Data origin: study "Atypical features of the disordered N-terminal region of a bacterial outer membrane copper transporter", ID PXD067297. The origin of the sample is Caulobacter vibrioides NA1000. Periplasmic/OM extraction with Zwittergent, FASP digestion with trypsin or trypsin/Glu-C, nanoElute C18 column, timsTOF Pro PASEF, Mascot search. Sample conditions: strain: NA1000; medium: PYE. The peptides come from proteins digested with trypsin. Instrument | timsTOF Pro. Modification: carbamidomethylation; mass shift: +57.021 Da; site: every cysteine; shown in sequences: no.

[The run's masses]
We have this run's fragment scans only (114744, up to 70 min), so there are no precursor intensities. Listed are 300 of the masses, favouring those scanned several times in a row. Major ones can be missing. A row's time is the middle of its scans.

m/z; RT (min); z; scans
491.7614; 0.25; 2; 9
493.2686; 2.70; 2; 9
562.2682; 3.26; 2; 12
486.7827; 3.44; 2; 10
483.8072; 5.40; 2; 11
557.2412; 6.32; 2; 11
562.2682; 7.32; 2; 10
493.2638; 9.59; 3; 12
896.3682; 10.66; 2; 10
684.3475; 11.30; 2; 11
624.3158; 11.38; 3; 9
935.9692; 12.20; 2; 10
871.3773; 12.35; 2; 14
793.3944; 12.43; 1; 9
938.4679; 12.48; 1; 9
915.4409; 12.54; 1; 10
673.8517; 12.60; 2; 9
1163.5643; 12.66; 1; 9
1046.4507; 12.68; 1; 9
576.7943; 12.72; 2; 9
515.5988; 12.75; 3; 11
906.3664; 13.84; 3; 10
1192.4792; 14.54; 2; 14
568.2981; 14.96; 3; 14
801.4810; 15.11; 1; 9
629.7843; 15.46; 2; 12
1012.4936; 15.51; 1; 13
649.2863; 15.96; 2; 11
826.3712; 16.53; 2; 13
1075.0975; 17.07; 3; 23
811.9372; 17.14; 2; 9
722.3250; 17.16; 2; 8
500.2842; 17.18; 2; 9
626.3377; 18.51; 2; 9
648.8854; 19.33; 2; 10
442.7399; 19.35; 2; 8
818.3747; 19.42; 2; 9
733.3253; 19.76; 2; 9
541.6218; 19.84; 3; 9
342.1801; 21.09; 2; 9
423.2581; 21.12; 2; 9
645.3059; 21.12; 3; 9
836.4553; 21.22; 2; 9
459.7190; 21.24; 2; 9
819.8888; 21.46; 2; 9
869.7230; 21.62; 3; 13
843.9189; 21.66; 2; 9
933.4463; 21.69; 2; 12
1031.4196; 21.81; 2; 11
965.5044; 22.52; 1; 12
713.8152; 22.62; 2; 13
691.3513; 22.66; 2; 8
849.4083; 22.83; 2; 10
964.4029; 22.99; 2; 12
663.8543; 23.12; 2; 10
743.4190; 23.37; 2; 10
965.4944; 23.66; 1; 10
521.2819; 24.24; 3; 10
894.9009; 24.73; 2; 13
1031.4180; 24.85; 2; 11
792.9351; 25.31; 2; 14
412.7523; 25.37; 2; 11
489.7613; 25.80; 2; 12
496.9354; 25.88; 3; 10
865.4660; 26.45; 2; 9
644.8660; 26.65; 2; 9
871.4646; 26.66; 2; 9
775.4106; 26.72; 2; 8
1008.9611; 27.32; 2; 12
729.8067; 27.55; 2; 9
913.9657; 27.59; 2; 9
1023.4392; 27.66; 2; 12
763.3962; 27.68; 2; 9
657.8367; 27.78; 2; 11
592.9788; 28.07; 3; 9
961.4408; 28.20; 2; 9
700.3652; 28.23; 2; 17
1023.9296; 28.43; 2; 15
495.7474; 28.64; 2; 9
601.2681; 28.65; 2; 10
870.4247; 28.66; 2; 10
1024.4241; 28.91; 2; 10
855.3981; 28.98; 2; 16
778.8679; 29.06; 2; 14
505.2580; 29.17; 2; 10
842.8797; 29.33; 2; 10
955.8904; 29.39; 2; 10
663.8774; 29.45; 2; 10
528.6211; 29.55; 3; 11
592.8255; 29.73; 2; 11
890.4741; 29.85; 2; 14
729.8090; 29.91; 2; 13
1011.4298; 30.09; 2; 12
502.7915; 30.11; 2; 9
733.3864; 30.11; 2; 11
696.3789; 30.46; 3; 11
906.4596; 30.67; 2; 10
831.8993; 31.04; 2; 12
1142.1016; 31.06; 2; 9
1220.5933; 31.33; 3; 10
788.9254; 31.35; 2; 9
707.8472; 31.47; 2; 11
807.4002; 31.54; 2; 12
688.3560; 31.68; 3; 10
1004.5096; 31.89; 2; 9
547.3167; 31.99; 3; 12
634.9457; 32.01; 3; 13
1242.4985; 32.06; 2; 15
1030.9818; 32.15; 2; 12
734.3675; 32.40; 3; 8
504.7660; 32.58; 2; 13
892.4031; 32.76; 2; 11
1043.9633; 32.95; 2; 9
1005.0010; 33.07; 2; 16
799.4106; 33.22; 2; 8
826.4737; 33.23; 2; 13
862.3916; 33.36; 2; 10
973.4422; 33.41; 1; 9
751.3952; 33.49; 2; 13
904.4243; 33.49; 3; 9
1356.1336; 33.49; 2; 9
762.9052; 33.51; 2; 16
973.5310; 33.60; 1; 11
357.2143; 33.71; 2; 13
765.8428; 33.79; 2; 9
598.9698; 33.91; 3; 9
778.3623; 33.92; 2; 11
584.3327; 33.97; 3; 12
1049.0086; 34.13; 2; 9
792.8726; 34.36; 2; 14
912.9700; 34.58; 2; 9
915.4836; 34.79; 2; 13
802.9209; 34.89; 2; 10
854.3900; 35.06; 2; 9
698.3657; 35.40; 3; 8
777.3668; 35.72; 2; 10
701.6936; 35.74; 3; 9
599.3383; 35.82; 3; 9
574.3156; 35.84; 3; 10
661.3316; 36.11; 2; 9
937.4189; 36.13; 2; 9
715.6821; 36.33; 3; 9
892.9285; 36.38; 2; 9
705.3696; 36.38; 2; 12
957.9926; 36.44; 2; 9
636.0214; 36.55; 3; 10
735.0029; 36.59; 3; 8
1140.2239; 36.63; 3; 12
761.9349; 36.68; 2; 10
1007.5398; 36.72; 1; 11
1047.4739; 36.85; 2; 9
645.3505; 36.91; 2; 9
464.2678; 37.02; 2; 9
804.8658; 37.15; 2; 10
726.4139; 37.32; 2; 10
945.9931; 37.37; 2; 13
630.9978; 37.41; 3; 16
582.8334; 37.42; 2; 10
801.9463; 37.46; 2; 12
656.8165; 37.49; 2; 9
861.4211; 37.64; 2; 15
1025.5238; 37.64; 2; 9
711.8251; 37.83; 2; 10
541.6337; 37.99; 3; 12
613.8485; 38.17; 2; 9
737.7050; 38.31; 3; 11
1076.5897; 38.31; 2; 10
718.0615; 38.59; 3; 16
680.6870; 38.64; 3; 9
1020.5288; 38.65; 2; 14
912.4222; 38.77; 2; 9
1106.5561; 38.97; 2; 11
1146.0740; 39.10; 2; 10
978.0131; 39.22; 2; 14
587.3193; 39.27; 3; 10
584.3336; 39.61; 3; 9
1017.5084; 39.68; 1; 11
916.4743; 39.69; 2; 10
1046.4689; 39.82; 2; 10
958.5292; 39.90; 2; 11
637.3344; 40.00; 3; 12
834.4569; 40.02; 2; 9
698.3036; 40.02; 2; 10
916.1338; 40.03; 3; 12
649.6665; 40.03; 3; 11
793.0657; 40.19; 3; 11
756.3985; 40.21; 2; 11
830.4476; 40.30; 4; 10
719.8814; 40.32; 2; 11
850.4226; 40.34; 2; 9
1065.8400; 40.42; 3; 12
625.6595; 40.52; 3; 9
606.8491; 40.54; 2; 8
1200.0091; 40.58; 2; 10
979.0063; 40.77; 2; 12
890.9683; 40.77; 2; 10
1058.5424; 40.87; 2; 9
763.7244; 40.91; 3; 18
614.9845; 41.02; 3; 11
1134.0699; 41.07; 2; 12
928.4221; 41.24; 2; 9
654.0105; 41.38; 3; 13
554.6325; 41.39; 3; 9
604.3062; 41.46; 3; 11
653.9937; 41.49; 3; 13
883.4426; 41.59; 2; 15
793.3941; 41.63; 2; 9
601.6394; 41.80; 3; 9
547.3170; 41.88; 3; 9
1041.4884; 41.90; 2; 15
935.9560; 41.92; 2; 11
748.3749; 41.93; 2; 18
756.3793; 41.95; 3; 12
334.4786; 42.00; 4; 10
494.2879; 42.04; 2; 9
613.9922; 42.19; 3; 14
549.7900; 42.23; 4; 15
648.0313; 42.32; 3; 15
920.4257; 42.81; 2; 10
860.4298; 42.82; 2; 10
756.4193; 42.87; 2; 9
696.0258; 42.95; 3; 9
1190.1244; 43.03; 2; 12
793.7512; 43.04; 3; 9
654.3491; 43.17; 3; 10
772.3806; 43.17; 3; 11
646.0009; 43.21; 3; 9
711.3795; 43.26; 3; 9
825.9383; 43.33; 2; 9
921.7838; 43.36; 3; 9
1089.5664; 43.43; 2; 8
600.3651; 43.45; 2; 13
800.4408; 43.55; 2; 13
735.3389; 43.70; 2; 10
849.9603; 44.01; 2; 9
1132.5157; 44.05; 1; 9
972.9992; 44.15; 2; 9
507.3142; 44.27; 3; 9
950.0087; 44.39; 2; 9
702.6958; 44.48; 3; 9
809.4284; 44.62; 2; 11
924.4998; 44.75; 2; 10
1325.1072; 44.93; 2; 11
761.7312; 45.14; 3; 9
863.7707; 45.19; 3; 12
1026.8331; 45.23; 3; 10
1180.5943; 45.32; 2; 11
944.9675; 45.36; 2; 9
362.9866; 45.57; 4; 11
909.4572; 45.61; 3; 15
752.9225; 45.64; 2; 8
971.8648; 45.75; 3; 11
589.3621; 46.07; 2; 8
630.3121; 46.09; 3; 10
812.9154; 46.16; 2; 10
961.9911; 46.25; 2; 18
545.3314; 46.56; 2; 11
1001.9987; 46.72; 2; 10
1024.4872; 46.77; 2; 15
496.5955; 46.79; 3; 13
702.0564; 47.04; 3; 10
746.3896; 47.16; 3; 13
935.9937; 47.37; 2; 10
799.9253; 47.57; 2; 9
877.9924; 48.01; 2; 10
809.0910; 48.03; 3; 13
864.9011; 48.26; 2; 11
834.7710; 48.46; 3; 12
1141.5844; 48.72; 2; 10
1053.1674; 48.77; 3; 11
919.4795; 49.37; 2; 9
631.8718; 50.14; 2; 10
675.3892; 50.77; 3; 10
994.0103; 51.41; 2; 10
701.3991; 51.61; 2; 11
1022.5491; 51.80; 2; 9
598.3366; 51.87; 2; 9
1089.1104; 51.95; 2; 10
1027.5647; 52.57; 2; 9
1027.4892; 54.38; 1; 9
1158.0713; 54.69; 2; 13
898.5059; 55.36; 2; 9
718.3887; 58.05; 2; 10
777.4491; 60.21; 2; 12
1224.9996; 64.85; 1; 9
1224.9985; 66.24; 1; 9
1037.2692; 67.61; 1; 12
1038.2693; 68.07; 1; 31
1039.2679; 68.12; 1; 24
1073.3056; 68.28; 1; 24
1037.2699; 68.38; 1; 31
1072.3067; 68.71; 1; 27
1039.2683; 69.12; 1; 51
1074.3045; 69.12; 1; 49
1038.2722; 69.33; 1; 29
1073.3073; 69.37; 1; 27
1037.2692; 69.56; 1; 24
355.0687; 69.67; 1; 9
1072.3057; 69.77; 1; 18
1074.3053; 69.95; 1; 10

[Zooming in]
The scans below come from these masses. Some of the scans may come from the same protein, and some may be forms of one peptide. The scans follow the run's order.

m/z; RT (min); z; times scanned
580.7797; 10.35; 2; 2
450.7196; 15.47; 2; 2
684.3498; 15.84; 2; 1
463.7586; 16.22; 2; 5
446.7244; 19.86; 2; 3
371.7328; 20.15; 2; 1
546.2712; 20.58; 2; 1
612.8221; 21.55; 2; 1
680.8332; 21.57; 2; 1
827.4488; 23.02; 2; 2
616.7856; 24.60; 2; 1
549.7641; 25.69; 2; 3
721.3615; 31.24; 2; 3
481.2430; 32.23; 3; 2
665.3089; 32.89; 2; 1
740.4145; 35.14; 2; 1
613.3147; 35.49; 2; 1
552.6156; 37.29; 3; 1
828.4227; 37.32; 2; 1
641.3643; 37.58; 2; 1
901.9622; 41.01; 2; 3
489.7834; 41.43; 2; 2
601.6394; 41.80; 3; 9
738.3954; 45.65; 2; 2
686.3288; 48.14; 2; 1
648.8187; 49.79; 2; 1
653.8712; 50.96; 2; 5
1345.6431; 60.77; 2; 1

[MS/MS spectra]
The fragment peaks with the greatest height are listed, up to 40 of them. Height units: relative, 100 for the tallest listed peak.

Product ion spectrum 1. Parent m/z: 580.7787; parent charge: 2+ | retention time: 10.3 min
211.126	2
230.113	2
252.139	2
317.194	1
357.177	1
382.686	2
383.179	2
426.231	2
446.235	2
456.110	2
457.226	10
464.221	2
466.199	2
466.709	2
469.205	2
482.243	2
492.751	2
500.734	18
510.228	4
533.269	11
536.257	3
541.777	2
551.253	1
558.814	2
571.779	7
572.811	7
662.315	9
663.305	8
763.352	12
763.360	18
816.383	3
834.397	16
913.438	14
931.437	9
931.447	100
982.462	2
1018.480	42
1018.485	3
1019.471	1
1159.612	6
Matches: {"AASPATESEAAR": "99%"}
Protein: GntR-family transcriptional regulator (CCNA_00824, A0A0H3C5M5)
What each peak is: y9 (931.447); y10 (1018.480); y10-H2O(2+) (500.734); y7 (763.360); y8 (834.397); y9-H2O (913.438); y5 (533.269); y9-H2O(2+) (457.226); y6 (662.315); precursor-H2O(2+) (571.779); y8-H2O (816.383); y11-H2O(2+) (536.257); y4 (446.235); b3 (230.113); int SPAT (357.177); y3 (317.194)

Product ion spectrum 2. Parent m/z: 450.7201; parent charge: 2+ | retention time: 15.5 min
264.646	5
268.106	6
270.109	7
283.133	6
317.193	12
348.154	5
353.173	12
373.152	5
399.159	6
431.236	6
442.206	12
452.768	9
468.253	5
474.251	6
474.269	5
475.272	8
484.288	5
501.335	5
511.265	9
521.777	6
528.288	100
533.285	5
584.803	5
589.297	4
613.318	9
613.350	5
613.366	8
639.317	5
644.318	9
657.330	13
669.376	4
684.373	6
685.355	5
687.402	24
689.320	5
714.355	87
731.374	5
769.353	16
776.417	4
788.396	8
Matches: {"WGEPNAAR": "99%"}
Protein: Competence/damage-inducible protein CinA (CCNA_02756, A0A0H3CBF9)
What each peak is: y5 (528.288); y7 (714.355); y6 (657.330); y3 (317.193); precursor-NH3(2+) (442.206); y5-NH3 (511.265); y4 (431.236); y6-H2O (639.317); y5(2+) (264.646); b3 (373.152)

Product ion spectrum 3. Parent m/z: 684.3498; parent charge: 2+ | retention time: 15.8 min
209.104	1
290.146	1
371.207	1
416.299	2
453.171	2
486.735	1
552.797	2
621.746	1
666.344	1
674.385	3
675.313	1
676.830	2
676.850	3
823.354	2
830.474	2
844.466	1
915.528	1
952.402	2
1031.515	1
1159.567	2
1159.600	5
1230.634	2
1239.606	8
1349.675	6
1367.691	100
Matches: {"HADEAGLEEIRK": "90%"}
Protein: GntR-family transcriptional regulator (CCNA_00824, A0A0H3C5M5)
What each peak is: precursor (1367.691); y10 (1159.600); y5 (674.385); b4 (453.171); y11 (1230.634); b9 (952.402); y3 (416.299); b8 (823.354); y8 (915.528); b2 (209.104)

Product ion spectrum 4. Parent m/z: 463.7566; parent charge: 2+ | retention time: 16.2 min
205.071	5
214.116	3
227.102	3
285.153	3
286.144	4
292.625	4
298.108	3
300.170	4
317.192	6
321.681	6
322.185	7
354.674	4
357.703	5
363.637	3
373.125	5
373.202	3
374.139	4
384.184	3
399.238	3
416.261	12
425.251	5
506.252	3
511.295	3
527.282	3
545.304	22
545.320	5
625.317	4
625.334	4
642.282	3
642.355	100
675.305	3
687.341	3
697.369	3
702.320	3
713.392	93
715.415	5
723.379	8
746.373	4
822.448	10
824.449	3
Matches: {"NVAPEVAAR": "99%"}
Protein: N-(5'-phosphoribosyl)anthranilate isomerase (trpF, P12289)
What each peak is: y6 (642.355); y7 (713.392); y5 (545.304); y4 (416.261); y6(2+) (321.681); y3 (317.192); y6-NH3 (625.334); y3-NH3 (300.170); int PE (227.102); b2 (214.116); b3 (285.153); y4-NH3 (399.238)

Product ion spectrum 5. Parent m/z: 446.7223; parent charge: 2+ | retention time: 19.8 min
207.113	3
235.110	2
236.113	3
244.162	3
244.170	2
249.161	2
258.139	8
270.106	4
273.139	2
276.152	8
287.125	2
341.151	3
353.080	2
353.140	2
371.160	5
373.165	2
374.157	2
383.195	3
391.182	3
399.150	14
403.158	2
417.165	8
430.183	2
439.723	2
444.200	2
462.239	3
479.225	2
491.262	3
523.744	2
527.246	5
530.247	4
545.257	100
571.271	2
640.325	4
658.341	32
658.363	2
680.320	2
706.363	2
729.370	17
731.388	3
Matches: {"YALPGDEK": "99%"}
Protein: NADH-quinone oxidoreductase subunit C (nuoC, Q9A6X2)
What each peak is: y5 (545.257); y6 (658.341); y7 (729.370); int PGDE (399.150); y2 (276.152); y5-H2O (527.246); y6-H2O (640.325); int PGD (270.106); y3 (391.182); a2 (207.113); int LPGD (383.195); y3-H2O (373.165); y3-NH3 (374.157); b2 (235.110)

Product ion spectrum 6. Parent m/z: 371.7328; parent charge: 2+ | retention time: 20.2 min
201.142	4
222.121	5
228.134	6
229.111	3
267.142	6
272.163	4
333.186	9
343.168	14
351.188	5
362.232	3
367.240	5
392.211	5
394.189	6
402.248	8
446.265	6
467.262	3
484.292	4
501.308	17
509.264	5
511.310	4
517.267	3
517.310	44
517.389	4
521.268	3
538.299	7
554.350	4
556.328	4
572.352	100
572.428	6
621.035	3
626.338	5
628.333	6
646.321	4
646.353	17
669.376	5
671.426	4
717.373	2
Matches: {"AVAVNIR": "80%"}
Protein: TonB-dependent receptor (CCNA_01830, A0A0H3CAE7), if the peptide is right
What each peak is: y5 (572.352); y4 (501.308); y3 (402.248); y6 (671.426); y4-NH3 (484.292)

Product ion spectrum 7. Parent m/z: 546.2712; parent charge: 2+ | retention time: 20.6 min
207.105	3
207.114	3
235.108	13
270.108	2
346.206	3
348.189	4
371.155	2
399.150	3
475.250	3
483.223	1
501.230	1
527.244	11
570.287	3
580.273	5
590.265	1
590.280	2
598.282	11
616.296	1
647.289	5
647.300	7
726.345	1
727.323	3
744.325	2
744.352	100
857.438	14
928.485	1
Against scan 5, this peptide measures about 199.10 Da heavier. The peaks in common include that scan's b2. Shifted by that mass: that scan's y2 to 475.250 (y4 here), y3 to 590.280 (y5 here), y5 to 744.352 (y7 here), y6 to 857.438 (y8 here), y7 to 928.485 (y9 here).
Matches: {"YALPGDEKAQ": "99%"}
Protein: NADH-quinone oxidoreductase subunit C (nuoC, Q9A6X2)
What each peak is: y7 (744.352); y8 (857.438); b2 (235.108); int PGDEK (527.244); int PGDEKA (598.282); y6 (647.300); b3 (348.189); y4 (475.250); y3 (346.206); int PGDE (399.150); y7-NH3 (727.323); a2 (207.114); y5 (590.280); int PGD (270.108); y9 (928.485); y7-H2O (726.345)

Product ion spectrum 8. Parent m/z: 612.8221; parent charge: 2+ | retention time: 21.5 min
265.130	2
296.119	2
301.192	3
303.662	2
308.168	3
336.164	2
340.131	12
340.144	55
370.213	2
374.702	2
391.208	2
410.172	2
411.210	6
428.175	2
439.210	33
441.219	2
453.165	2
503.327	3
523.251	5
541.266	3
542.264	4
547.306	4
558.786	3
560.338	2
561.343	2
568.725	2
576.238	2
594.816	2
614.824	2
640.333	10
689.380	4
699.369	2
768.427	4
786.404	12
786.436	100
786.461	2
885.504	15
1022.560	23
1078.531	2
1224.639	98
Matches: {"MAHVPEGGSLVK": "99%"}
Protein: Competence/damage-inducible protein CinA (CCNA_02756, A0A0H3CBF9)
What each peak is: y8 (786.436); precursor (1224.639); b3 (340.144); b4 (439.210); y10 (1022.560); y9 (885.504); y7 (689.380); y11(2+) (547.306); y8-H2O (768.427); int PEGGS (428.175); y6 (560.338); b11 (1078.531)

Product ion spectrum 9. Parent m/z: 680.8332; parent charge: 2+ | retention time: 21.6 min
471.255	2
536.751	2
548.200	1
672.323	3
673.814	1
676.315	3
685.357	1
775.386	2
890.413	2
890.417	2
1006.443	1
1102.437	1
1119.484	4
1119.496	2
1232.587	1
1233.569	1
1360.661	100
Matches: {"KLNDDVSNWGGR": "90%"}
Protein: TonB-dependent receptor (CCNA_01830, A0A0H3CAE7)
What each peak is: precursor (1360.661); y10 (1119.484); y6 (676.315); precursor-NH3(2+) (672.323); y7 (775.386); y8 (890.413); b4 (471.255); b9(2+) (536.751); y10-NH3 (1102.437); b6 (685.357); y11 (1232.587)

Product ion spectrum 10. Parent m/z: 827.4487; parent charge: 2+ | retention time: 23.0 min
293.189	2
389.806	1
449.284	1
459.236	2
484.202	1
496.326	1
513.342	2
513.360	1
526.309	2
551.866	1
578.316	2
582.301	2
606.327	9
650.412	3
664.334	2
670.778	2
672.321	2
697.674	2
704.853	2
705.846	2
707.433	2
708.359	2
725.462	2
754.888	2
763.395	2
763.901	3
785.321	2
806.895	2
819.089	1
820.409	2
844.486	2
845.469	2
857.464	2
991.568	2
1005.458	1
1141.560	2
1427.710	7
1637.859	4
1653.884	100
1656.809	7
Matches: {"ILTDYGFHGHPLRK": "99%"}
Protein: NADH-quinone oxidoreductase subunit C (nuoC, Q9A6X2)
What each peak is: precursor (1653.884); y10(2+) (606.327); y12 (1427.710); y5 (650.412); y7 (844.486); y6 (707.433); b10 (1141.560); y8 (991.568); y12-NH3(2+) (705.846); y4-NH3 (496.326); y4 (513.360)

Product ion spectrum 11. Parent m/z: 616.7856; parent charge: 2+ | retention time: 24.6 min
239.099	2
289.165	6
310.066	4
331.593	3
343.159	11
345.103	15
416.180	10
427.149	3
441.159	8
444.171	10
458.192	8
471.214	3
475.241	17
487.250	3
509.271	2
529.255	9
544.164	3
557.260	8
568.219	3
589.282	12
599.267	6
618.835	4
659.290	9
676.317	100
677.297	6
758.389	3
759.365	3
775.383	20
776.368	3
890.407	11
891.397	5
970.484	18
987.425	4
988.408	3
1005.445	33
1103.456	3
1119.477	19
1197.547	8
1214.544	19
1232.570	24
Against scan 9, this peptide measures about 128.10 Da lighter. The peaks in common include scan 9's y6, y7, y8 and y10. Shifted by that mass: scan 9's b4 to 343.159 (b3 here), b6 to 557.260 (b5 here).
Matches: {"LNDDVSNWGGR": "99%"}
Protein: TonB-dependent receptor (CCNA_01830, A0A0H3CAE7)
What each peak is: y6 (676.317); y9 (1005.445); precursor (1232.570); y7 (775.383); y10 (1119.477); y4 (475.241); int NDD (345.103); y5 (589.282); b3 (343.159); y8 (890.407); int NDDV (444.171); int DVSN (416.180); y6-NH3 (659.290); b4 (458.192); b4-NH3 (441.159); b5 (557.260); y3 (289.165); y9-H2O (987.425); y9-NH3 (988.408)

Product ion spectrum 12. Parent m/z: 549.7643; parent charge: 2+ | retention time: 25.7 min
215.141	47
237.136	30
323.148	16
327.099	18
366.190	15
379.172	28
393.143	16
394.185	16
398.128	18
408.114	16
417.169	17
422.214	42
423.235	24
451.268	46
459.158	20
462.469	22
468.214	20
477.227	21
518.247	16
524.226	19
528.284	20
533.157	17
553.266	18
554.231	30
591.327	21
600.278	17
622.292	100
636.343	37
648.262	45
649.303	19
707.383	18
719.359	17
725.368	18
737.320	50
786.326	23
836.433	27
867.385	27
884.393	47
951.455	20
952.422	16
Matches: unidentified

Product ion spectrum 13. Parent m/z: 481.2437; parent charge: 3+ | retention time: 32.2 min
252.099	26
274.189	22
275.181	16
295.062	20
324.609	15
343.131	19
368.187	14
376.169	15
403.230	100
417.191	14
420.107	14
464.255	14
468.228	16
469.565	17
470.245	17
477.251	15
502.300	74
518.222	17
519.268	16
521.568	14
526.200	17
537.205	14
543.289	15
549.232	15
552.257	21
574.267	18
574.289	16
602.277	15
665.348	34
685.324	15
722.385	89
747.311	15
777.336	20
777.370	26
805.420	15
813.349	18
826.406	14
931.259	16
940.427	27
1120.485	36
Matches: {"KDFPMTGYVEVR": "90%"}
Protein: NADH-quinone oxidoreductase subunit C (nuoC, Q9A6X2)
What each peak is: y3 (403.230); y6 (722.385); y4 (502.300); b8 (940.427); b7 (777.370); y2 (274.189); b4-H2O (470.245); int FPM (376.169); y7-H2O (805.420)

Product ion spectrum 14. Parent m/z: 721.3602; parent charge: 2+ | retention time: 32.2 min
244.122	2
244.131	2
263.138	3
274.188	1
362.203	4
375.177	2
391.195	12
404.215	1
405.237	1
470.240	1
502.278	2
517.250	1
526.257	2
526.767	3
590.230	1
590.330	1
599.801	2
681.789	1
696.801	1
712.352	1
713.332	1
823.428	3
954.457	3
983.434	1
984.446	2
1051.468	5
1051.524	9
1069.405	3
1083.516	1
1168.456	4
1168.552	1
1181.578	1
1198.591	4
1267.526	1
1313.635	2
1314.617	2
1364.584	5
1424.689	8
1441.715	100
Matches: {"KDFPMTGYVEVR": "99%"}
Protein: NADH-quinone oxidoreductase subunit C (nuoC, Q9A6X2)
What each peak is: precursor (1441.715); b3 (391.195); y9 (1051.524); y10 (1198.591); y7 (823.428); y8 (954.457); y10(2+) (599.801); b2 (244.131); y9(2+) (526.257); y11 (1313.635); y2 (274.188); precursor-H2O(2+) (712.352); y9-H2O(2+) (517.250); b10 (1168.552); b4-H2O (470.240); y10-NH3 (1181.578)

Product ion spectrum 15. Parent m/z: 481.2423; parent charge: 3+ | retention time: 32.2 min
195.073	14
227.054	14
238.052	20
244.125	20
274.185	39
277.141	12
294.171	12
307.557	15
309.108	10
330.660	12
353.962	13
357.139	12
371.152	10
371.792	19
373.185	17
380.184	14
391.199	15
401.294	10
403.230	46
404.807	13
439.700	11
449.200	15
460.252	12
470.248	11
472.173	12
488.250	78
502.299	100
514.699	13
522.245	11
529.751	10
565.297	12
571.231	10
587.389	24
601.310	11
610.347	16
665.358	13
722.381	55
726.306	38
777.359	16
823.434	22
The same neutral mass as scan 14, in a different charge state and at about the same time. Recurring here: that scan's b2, b3, y2 and y7.
Matches: {"KDFPMTGYVEVR": "99%"}
Protein: NADH-quinone oxidoreductase subunit C (nuoC, Q9A6X2)
What each peak is: y4 (502.299); b4 (488.250); y6 (722.381); y3 (403.230); y2 (274.185); y7 (823.434); b2 (244.125); b3-H2O (373.185); b7 (777.359); b3 (391.199); int GYVE (449.200); b7-H2O(2+) (380.184); y5 (665.358); a4 (460.252)

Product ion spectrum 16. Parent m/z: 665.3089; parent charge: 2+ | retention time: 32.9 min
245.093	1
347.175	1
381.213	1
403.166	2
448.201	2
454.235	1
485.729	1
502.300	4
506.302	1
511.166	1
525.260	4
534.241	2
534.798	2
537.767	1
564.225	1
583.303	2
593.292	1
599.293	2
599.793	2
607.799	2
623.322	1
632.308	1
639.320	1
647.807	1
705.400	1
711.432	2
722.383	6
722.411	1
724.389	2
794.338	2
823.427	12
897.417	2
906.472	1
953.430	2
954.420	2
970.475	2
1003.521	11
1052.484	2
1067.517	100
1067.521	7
Against scan 15, this peptide measures about 112.10 Da lighter. Shared peaks include that scan's y4, y6 and y7.
Matches: {"DFPM(ox)TGYVEVR": "99%"}
Protein: NADH-quinone oxidoreductase subunit C (nuoC, Q9A6X2)
What each peak is: y7 (823.427); y9-CH4SO (1003.521); y9 (1067.521); y6 (722.383); y9-H2O(2+) (525.260); y4 (502.300); y10(2+) (607.799); y8-NH3 (953.430); y8 (970.475); y10-NH3(2+) M+1 (599.793); int PM(ox)TG (403.166); y10-NH3(2+) (599.293); b2-H2O (245.093); y8-CH4SO (906.472); y8(2+) (485.729)

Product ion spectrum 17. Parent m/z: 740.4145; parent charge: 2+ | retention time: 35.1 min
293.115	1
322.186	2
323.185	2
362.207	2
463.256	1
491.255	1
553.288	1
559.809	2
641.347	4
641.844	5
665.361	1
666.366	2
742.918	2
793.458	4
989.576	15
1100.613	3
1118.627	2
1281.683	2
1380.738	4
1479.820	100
Matches: {"VVYEPVKITEFR": "99%"}
Protein: NADH-quinone oxidoreductase subunit C (nuoC, Q9A6X2)
What each peak is: precursor (1479.820); y8 (989.576); y10(2+) M+1 (641.844); y11 (1380.738); y6 (793.458); y10(2+) (641.347); y9-H2O (1100.613); y2 (322.186); b3 (362.207); y9(2+) (559.809); y10 (1281.683); y9 (1118.627); b4 (491.255); a4 (463.256); y5 (665.361)

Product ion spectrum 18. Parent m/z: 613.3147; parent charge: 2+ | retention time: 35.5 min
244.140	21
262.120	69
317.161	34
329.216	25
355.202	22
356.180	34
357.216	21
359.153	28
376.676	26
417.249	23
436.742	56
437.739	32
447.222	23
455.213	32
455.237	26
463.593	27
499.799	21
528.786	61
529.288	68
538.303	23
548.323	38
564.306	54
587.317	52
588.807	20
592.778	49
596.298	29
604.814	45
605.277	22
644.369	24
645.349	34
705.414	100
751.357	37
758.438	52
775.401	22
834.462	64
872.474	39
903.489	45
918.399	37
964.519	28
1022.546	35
Matches: {"GFGMQGSLSLTK": "60%"}
Protein: TonB-dependent receptor (CCNA_01830, A0A0H3CAE7), if the peptide is right
What each peak is: y7 (705.414); b3 (262.120); precursor-NH3(2+) (604.814); y9 (964.519)

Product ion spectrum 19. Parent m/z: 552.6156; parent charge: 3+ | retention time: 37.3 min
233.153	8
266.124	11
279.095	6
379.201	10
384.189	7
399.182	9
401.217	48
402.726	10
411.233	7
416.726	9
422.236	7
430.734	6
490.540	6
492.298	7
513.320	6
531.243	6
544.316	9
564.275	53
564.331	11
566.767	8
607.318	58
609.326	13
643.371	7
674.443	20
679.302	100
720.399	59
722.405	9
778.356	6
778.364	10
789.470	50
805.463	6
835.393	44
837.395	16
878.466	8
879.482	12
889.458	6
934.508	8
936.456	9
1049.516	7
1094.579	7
Matches: {"HQLIDLTGVDYPER": "99%"}
Protein: NADH-quinone oxidoreductase subunit C (nuoC, Q9A6X2)
What each peak is: y5 (679.302); b6 (720.399); b5 (607.318); y4 (564.275); y3 (401.217); y7 (835.393); b2 (266.124); y6 (778.364); b3 (379.201); y8 (936.456); b8 (878.466); y9 (1049.516); y3-NH3 (384.189); b4 (492.298); b7(2+) (411.233); int DY (279.095); b8-H2O(2+) (430.734)

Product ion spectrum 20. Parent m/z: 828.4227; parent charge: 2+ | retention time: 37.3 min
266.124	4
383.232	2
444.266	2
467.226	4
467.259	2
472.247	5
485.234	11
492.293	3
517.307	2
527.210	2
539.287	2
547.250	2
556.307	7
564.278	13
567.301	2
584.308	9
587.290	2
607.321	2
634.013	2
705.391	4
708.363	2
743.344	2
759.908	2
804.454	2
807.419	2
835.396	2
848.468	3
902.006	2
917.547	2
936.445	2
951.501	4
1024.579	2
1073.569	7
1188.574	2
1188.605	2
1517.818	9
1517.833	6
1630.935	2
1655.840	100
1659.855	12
The same neutral mass as scan 19, at another charge and at about the same time. Shared peaks include scan 19's b2, b4, b5, y4, y7 and y8.
Matches: {"HQLIDLTGVDYPER": "90%"}
Protein: NADH-quinone oxidoreductase subunit C (nuoC, Q9A6X2)
What each peak is: precursor (1655.840); y4 (564.278); b2 (266.124); b4 (492.293); b5 (607.321); y7 (835.396); y4-NH3 (547.250); y8 (936.445)

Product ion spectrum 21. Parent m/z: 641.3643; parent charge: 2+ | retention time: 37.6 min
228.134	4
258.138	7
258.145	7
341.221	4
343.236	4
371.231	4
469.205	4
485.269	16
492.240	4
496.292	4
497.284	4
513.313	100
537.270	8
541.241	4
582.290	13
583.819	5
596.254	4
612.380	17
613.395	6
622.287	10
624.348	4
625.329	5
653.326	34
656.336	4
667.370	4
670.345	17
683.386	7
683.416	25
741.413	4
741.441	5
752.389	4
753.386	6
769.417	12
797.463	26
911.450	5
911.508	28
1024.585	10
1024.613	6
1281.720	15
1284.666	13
Matches: {"SGLLNNAVPQLR": "99%"}
Protein: TonB-dependent receptor (CCNA_01830, A0A0H3CAE7)
What each peak is: y4 (513.313); b7-NH3 (653.326); y8 (911.508); y7 (797.463); y6 (683.416); y5 (612.380); b7 (670.345); b5 (485.269); precursor (1281.720); b6-NH3 (582.290); b8 (769.417); y9 (1024.585); b3 (258.145); b8-NH3 (752.389); y4-NH3 (496.292); int LN (228.134); b4 (371.231)

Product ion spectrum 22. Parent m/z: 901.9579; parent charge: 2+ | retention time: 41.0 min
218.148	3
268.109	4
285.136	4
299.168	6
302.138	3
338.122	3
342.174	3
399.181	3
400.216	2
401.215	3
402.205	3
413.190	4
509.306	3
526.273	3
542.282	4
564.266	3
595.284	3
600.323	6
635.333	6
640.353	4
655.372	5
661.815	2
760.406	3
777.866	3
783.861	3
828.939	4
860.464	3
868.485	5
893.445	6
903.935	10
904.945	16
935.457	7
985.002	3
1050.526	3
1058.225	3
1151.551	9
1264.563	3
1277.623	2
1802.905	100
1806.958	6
Relative to scan 19, this peptide measures about 147.08 Da heavier. Recurring here: that scan's y3 and y4. Shifted by that mass: scan 19's b2 to 413.190 (b3 here), b3 to 526.273 (b4 here).
Matches: {"FHQLIDLTGVDYPER": "90%"}
Protein: NADH-quinone oxidoreductase subunit C (nuoC, Q9A6X2)
What each peak is: precursor (1802.905); precursor-NH3(2+) (893.445); b3 (413.190); b2 (285.136); y3 (401.215); b4 (526.273); y4 (564.266); y11 (1277.623)

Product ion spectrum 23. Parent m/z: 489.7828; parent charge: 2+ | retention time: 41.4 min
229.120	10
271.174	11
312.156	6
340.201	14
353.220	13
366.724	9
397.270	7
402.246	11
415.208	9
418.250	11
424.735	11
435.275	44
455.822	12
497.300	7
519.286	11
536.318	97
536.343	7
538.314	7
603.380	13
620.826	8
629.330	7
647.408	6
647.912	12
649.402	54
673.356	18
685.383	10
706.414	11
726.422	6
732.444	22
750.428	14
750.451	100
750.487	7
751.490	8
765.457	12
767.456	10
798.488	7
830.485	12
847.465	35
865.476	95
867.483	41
Matches: {"IDTLTFLR": "99%"}
Protein: NADH-quinone oxidoreductase subunit C (nuoC, Q9A6X2)
What each peak is: y6 (750.451); y4 (536.318); y7 (865.476); y5 (649.402); y3 (435.275); y7-H2O (847.465); y6-H2O (732.444); b6-H2O (673.356); y2-NH3 (271.174); b2 (229.120); y6-H2O(2+) (366.724); b3-H2O (312.156)

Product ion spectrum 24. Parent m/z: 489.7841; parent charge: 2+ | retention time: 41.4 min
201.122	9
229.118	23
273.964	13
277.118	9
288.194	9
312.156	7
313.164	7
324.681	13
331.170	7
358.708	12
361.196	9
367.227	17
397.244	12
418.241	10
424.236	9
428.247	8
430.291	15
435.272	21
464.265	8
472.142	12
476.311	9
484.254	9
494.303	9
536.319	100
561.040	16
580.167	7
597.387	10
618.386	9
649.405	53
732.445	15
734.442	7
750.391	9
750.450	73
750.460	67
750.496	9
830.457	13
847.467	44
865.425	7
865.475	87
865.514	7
Same precursor as scan 23 and at about the same time. The peaks in common include scan 23's b2, y3, y4, y5, y6 and y7.
Matches: {"IDTLTFLR": "99%"}
Protein: NADH-quinone oxidoreductase subunit C (nuoC, Q9A6X2)
What each peak is: y4 (536.319); y7 (865.475); y6 (750.450); y5 (649.405); y7-H2O (847.467); b2 (229.118); y3 (435.272); y6-H2O (732.445); y3-NH3 (418.241); a2 (201.122); y7-H2O(2+) (424.236); b3-H2O (312.156)

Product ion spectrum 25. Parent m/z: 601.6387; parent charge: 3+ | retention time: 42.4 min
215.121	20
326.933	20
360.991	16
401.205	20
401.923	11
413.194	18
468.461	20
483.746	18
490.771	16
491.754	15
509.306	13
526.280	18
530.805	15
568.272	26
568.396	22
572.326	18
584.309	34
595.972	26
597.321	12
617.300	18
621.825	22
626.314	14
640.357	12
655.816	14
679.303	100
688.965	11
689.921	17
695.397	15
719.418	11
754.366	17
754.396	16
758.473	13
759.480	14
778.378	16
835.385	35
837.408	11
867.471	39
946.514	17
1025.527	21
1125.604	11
Against scan 20, the neutral mass is about 147.06 Da heavier. Shared peaks include that scan's y7. Shifted by that mass: scan 20's b2 to 413.194 (b3 here), b5 to 754.396 (b6 here).
Matches: {"FHQLIDLTGVDYPER": "99%"}
Protein: NADH-quinone oxidoreductase subunit C (nuoC, Q9A6X2)
What each peak is: y5 (679.303); b7 (867.471); y7 (835.385); precursor-NH3(3+) (595.972); b9 (1025.527); b3 (413.194); b4 (526.280); b6 (754.396); y6 (778.378)

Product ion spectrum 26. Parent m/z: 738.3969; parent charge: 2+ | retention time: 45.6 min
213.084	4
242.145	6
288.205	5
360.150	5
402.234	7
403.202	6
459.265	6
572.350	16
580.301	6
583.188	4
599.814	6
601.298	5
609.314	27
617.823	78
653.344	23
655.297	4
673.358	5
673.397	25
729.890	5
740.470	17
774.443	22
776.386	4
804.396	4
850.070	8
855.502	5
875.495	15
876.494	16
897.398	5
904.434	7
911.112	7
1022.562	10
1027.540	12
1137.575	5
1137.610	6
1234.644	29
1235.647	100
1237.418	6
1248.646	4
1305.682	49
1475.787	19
Matches: {"GLAPDFTTTLLNGR": "99%"}
Protein: TonB-dependent receptor (CCNA_01830, A0A0H3CAE7)
What each peak is: y11(2+) (617.823); y12 (1305.682); y11 (1234.644); y11-NH3(2+) (609.314); y6 (673.397); y12(2+) (653.344); y7 (774.443); precursor (1475.787); y5 (572.350); y8 M+1 (876.494); y8 (875.495); y9 (1022.562); b9 (904.434); y4 (459.265); y10 (1137.575); b6 (601.298); precursor-NH3(2+) (729.890)

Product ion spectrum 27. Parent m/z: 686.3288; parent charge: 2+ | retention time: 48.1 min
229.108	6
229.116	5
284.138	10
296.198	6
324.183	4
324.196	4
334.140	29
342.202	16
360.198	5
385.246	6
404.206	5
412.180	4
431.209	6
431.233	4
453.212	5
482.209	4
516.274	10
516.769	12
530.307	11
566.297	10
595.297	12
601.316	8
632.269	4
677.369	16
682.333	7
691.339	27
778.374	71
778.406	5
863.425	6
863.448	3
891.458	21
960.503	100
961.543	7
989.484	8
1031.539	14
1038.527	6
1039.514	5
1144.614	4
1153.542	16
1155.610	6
Matches: {"AFDFLSPW(kyn)EGAK": "85%"}
Protein: NADH-quinone oxidoreductase subunit C (nuoC, Q9A6X2)
What each peak is: b7 (778.374); b3 (334.140); y6 (691.339); y8 (891.458); y10 (1153.542); y9 (1038.527); y4 (404.206)

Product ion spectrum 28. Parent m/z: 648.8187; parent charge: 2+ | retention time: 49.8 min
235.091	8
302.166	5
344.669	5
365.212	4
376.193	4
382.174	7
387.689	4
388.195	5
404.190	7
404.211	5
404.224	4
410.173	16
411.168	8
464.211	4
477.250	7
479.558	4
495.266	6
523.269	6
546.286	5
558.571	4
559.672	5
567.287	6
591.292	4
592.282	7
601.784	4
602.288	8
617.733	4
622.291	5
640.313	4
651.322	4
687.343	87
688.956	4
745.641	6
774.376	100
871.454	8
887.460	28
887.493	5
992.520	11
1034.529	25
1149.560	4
Matches: {"FDFLSPWEGAK": "99%"}
Protein: NADH-quinone oxidoreductase subunit C (nuoC, Q9A6X2)
What each peak is: y7 (774.376); y6 (687.343); y8 (887.460); y9 (1034.529); b3 (410.173); a3 (382.174); b5-H2O (592.282); y4 (404.211); precursor-NH3(2+) (640.313); y10 (1149.560); y7(2+) (387.689)

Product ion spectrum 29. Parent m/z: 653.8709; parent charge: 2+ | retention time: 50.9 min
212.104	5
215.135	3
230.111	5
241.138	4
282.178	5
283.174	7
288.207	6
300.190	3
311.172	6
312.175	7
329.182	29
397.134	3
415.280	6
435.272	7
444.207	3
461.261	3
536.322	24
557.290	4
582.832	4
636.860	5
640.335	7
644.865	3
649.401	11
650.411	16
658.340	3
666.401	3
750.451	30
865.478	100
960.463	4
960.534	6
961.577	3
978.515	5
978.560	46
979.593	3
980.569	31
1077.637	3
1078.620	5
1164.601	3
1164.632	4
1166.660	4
Relative to scan 24, this peptide measures about 328.17 Da heavier. Recurring here: scan 24's y3, y4, y5, y6 and y7. Shifted by that mass: scan 24's b2 to 557.290 (b6 here).
Matches: {"AASVIDTLTFLR": "99%"}
Protein: NADH-quinone oxidoreductase subunit C (nuoC, Q9A6X2)
What each peak is: y7 (865.478); y8 (978.560); y6 (750.451); b4 (329.182); y4 (536.322); y5 (649.401); y3 (435.272); b7-H2O (640.335); y8-H2O (960.534); b4-H2O (311.172); y2 (288.207); b3 (230.111); b3-H2O (212.104); b6 (557.290); y10(2+) (582.832); b7 (658.340); y9 (1077.637); int SVI (300.190); precursor-H2O(2+) (644.865)

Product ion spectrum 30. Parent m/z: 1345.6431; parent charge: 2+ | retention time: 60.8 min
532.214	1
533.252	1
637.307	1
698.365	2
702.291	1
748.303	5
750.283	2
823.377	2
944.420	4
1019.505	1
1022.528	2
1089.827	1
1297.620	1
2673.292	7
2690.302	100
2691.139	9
Matches: {"VSTDEDTPVPSVTPVFPVADWFER": "90%"}
Protein: NADH-quinone oxidoreductase subunit C (nuoC, Q9A6X2)
What each peak is: precursor (2690.302); b7 (748.303); b9 (944.420); y6 (823.377); y18(2+) (1022.528); y8 (1019.505); y4 (637.307)

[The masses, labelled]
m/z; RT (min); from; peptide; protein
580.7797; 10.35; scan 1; AASPATESEAAR; GntR-family transcriptional regulator (A0A0H3C5M5)
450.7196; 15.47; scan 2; WGEPNAAR; Competence/damage-inducible protein CinA (A0A0H3CBF9)
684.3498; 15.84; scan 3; HADEAGLEEIRK; GntR-family transcriptional regulator (A0A0H3C5M5)
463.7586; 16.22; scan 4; NVAPEVAAR; trpF
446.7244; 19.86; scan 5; YALPGDEK; nuoC
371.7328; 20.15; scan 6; AVAVNIR (uncertain); TonB-dependent receptor (A0A0H3CAE7), if the peptide is right
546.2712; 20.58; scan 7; YALPGDEKAQ; nuoC
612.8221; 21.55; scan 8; MAHVPEGGSLVK; Competence/damage-inducible protein CinA (A0A0H3CBF9)
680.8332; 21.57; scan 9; KLNDDVSNWGGR; TonB-dependent receptor (A0A0H3CAE7)
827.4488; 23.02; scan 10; ILTDYGFHGHPLRK; nuoC
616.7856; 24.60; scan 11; LNDDVSNWGGR; TonB-dependent receptor (A0A0H3CAE7)
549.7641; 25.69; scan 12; unknown; -
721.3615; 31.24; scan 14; KDFPMTGYVEVR; nuoC
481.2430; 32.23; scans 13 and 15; KDFPMTGYVEVR; nuoC
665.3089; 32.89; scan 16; DFPM(ox)TGYVEVR; nuoC
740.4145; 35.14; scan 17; VVYEPVKITEFR; nuoC
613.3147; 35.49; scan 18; GFGMQGSLSLTK (uncertain); TonB-dependent receptor (A0A0H3CAE7), if the peptide is right
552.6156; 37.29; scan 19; HQLIDLTGVDYPER; nuoC
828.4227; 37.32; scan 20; HQLIDLTGVDYPER; nuoC
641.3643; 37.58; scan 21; SGLLNNAVPQLR; TonB-dependent receptor (A0A0H3CAE7)
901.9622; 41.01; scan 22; FHQLIDLTGVDYPER; nuoC
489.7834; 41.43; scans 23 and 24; IDTLTFLR; nuoC
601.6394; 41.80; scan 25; FHQLIDLTGVDYPER; nuoC
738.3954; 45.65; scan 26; GLAPDFTTTLLNGR; TonB-dependent receptor (A0A0H3CAE7)
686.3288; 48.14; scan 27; AFDFLSPW(kyn)EGAK; nuoC
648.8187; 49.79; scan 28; FDFLSPWEGAK; nuoC
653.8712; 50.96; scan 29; AASVIDTLTFLR; nuoC
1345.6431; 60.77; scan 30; VSTDEDTPVPSVTPVFPVADWFER; nuoC

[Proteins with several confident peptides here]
- Scans 1 and 3: 2 peptides of GntR-family transcriptional regulator (CCNA_00824, A0A0H3C5M5). These scans cover residues 119-130 and 228-239 of its 242 residues.
- Scans 2 and 8: 2 peptides of Competence/damage-inducible protein CinA (CCNA_02756, A0A0H3CBF9). These scans cover residues 107-114 and 117-128 of its 252 residues.
- Scans 5, 7, 10, 13, 14, 15, 16, 17, 19, 20, 22, 23, 24, 25, 27, 28, 29 and 30: 13 peptides of NADH-quinone oxidoreductase subunit C (nuoC, Q9A6X2). These scans cover residues 35-46, 53-67, 90-113, 132-156 and 164-197 of its 197 residues.
- Scans 9, 11, 21 and 26: 4 peptides of TonB-dependent receptor (CCNA_01830, A0A0H3CAE7). These scans cover residues 119-132, 203-214 and 347-358 of its 953 residues. Scans 6 and 18 may belong here too.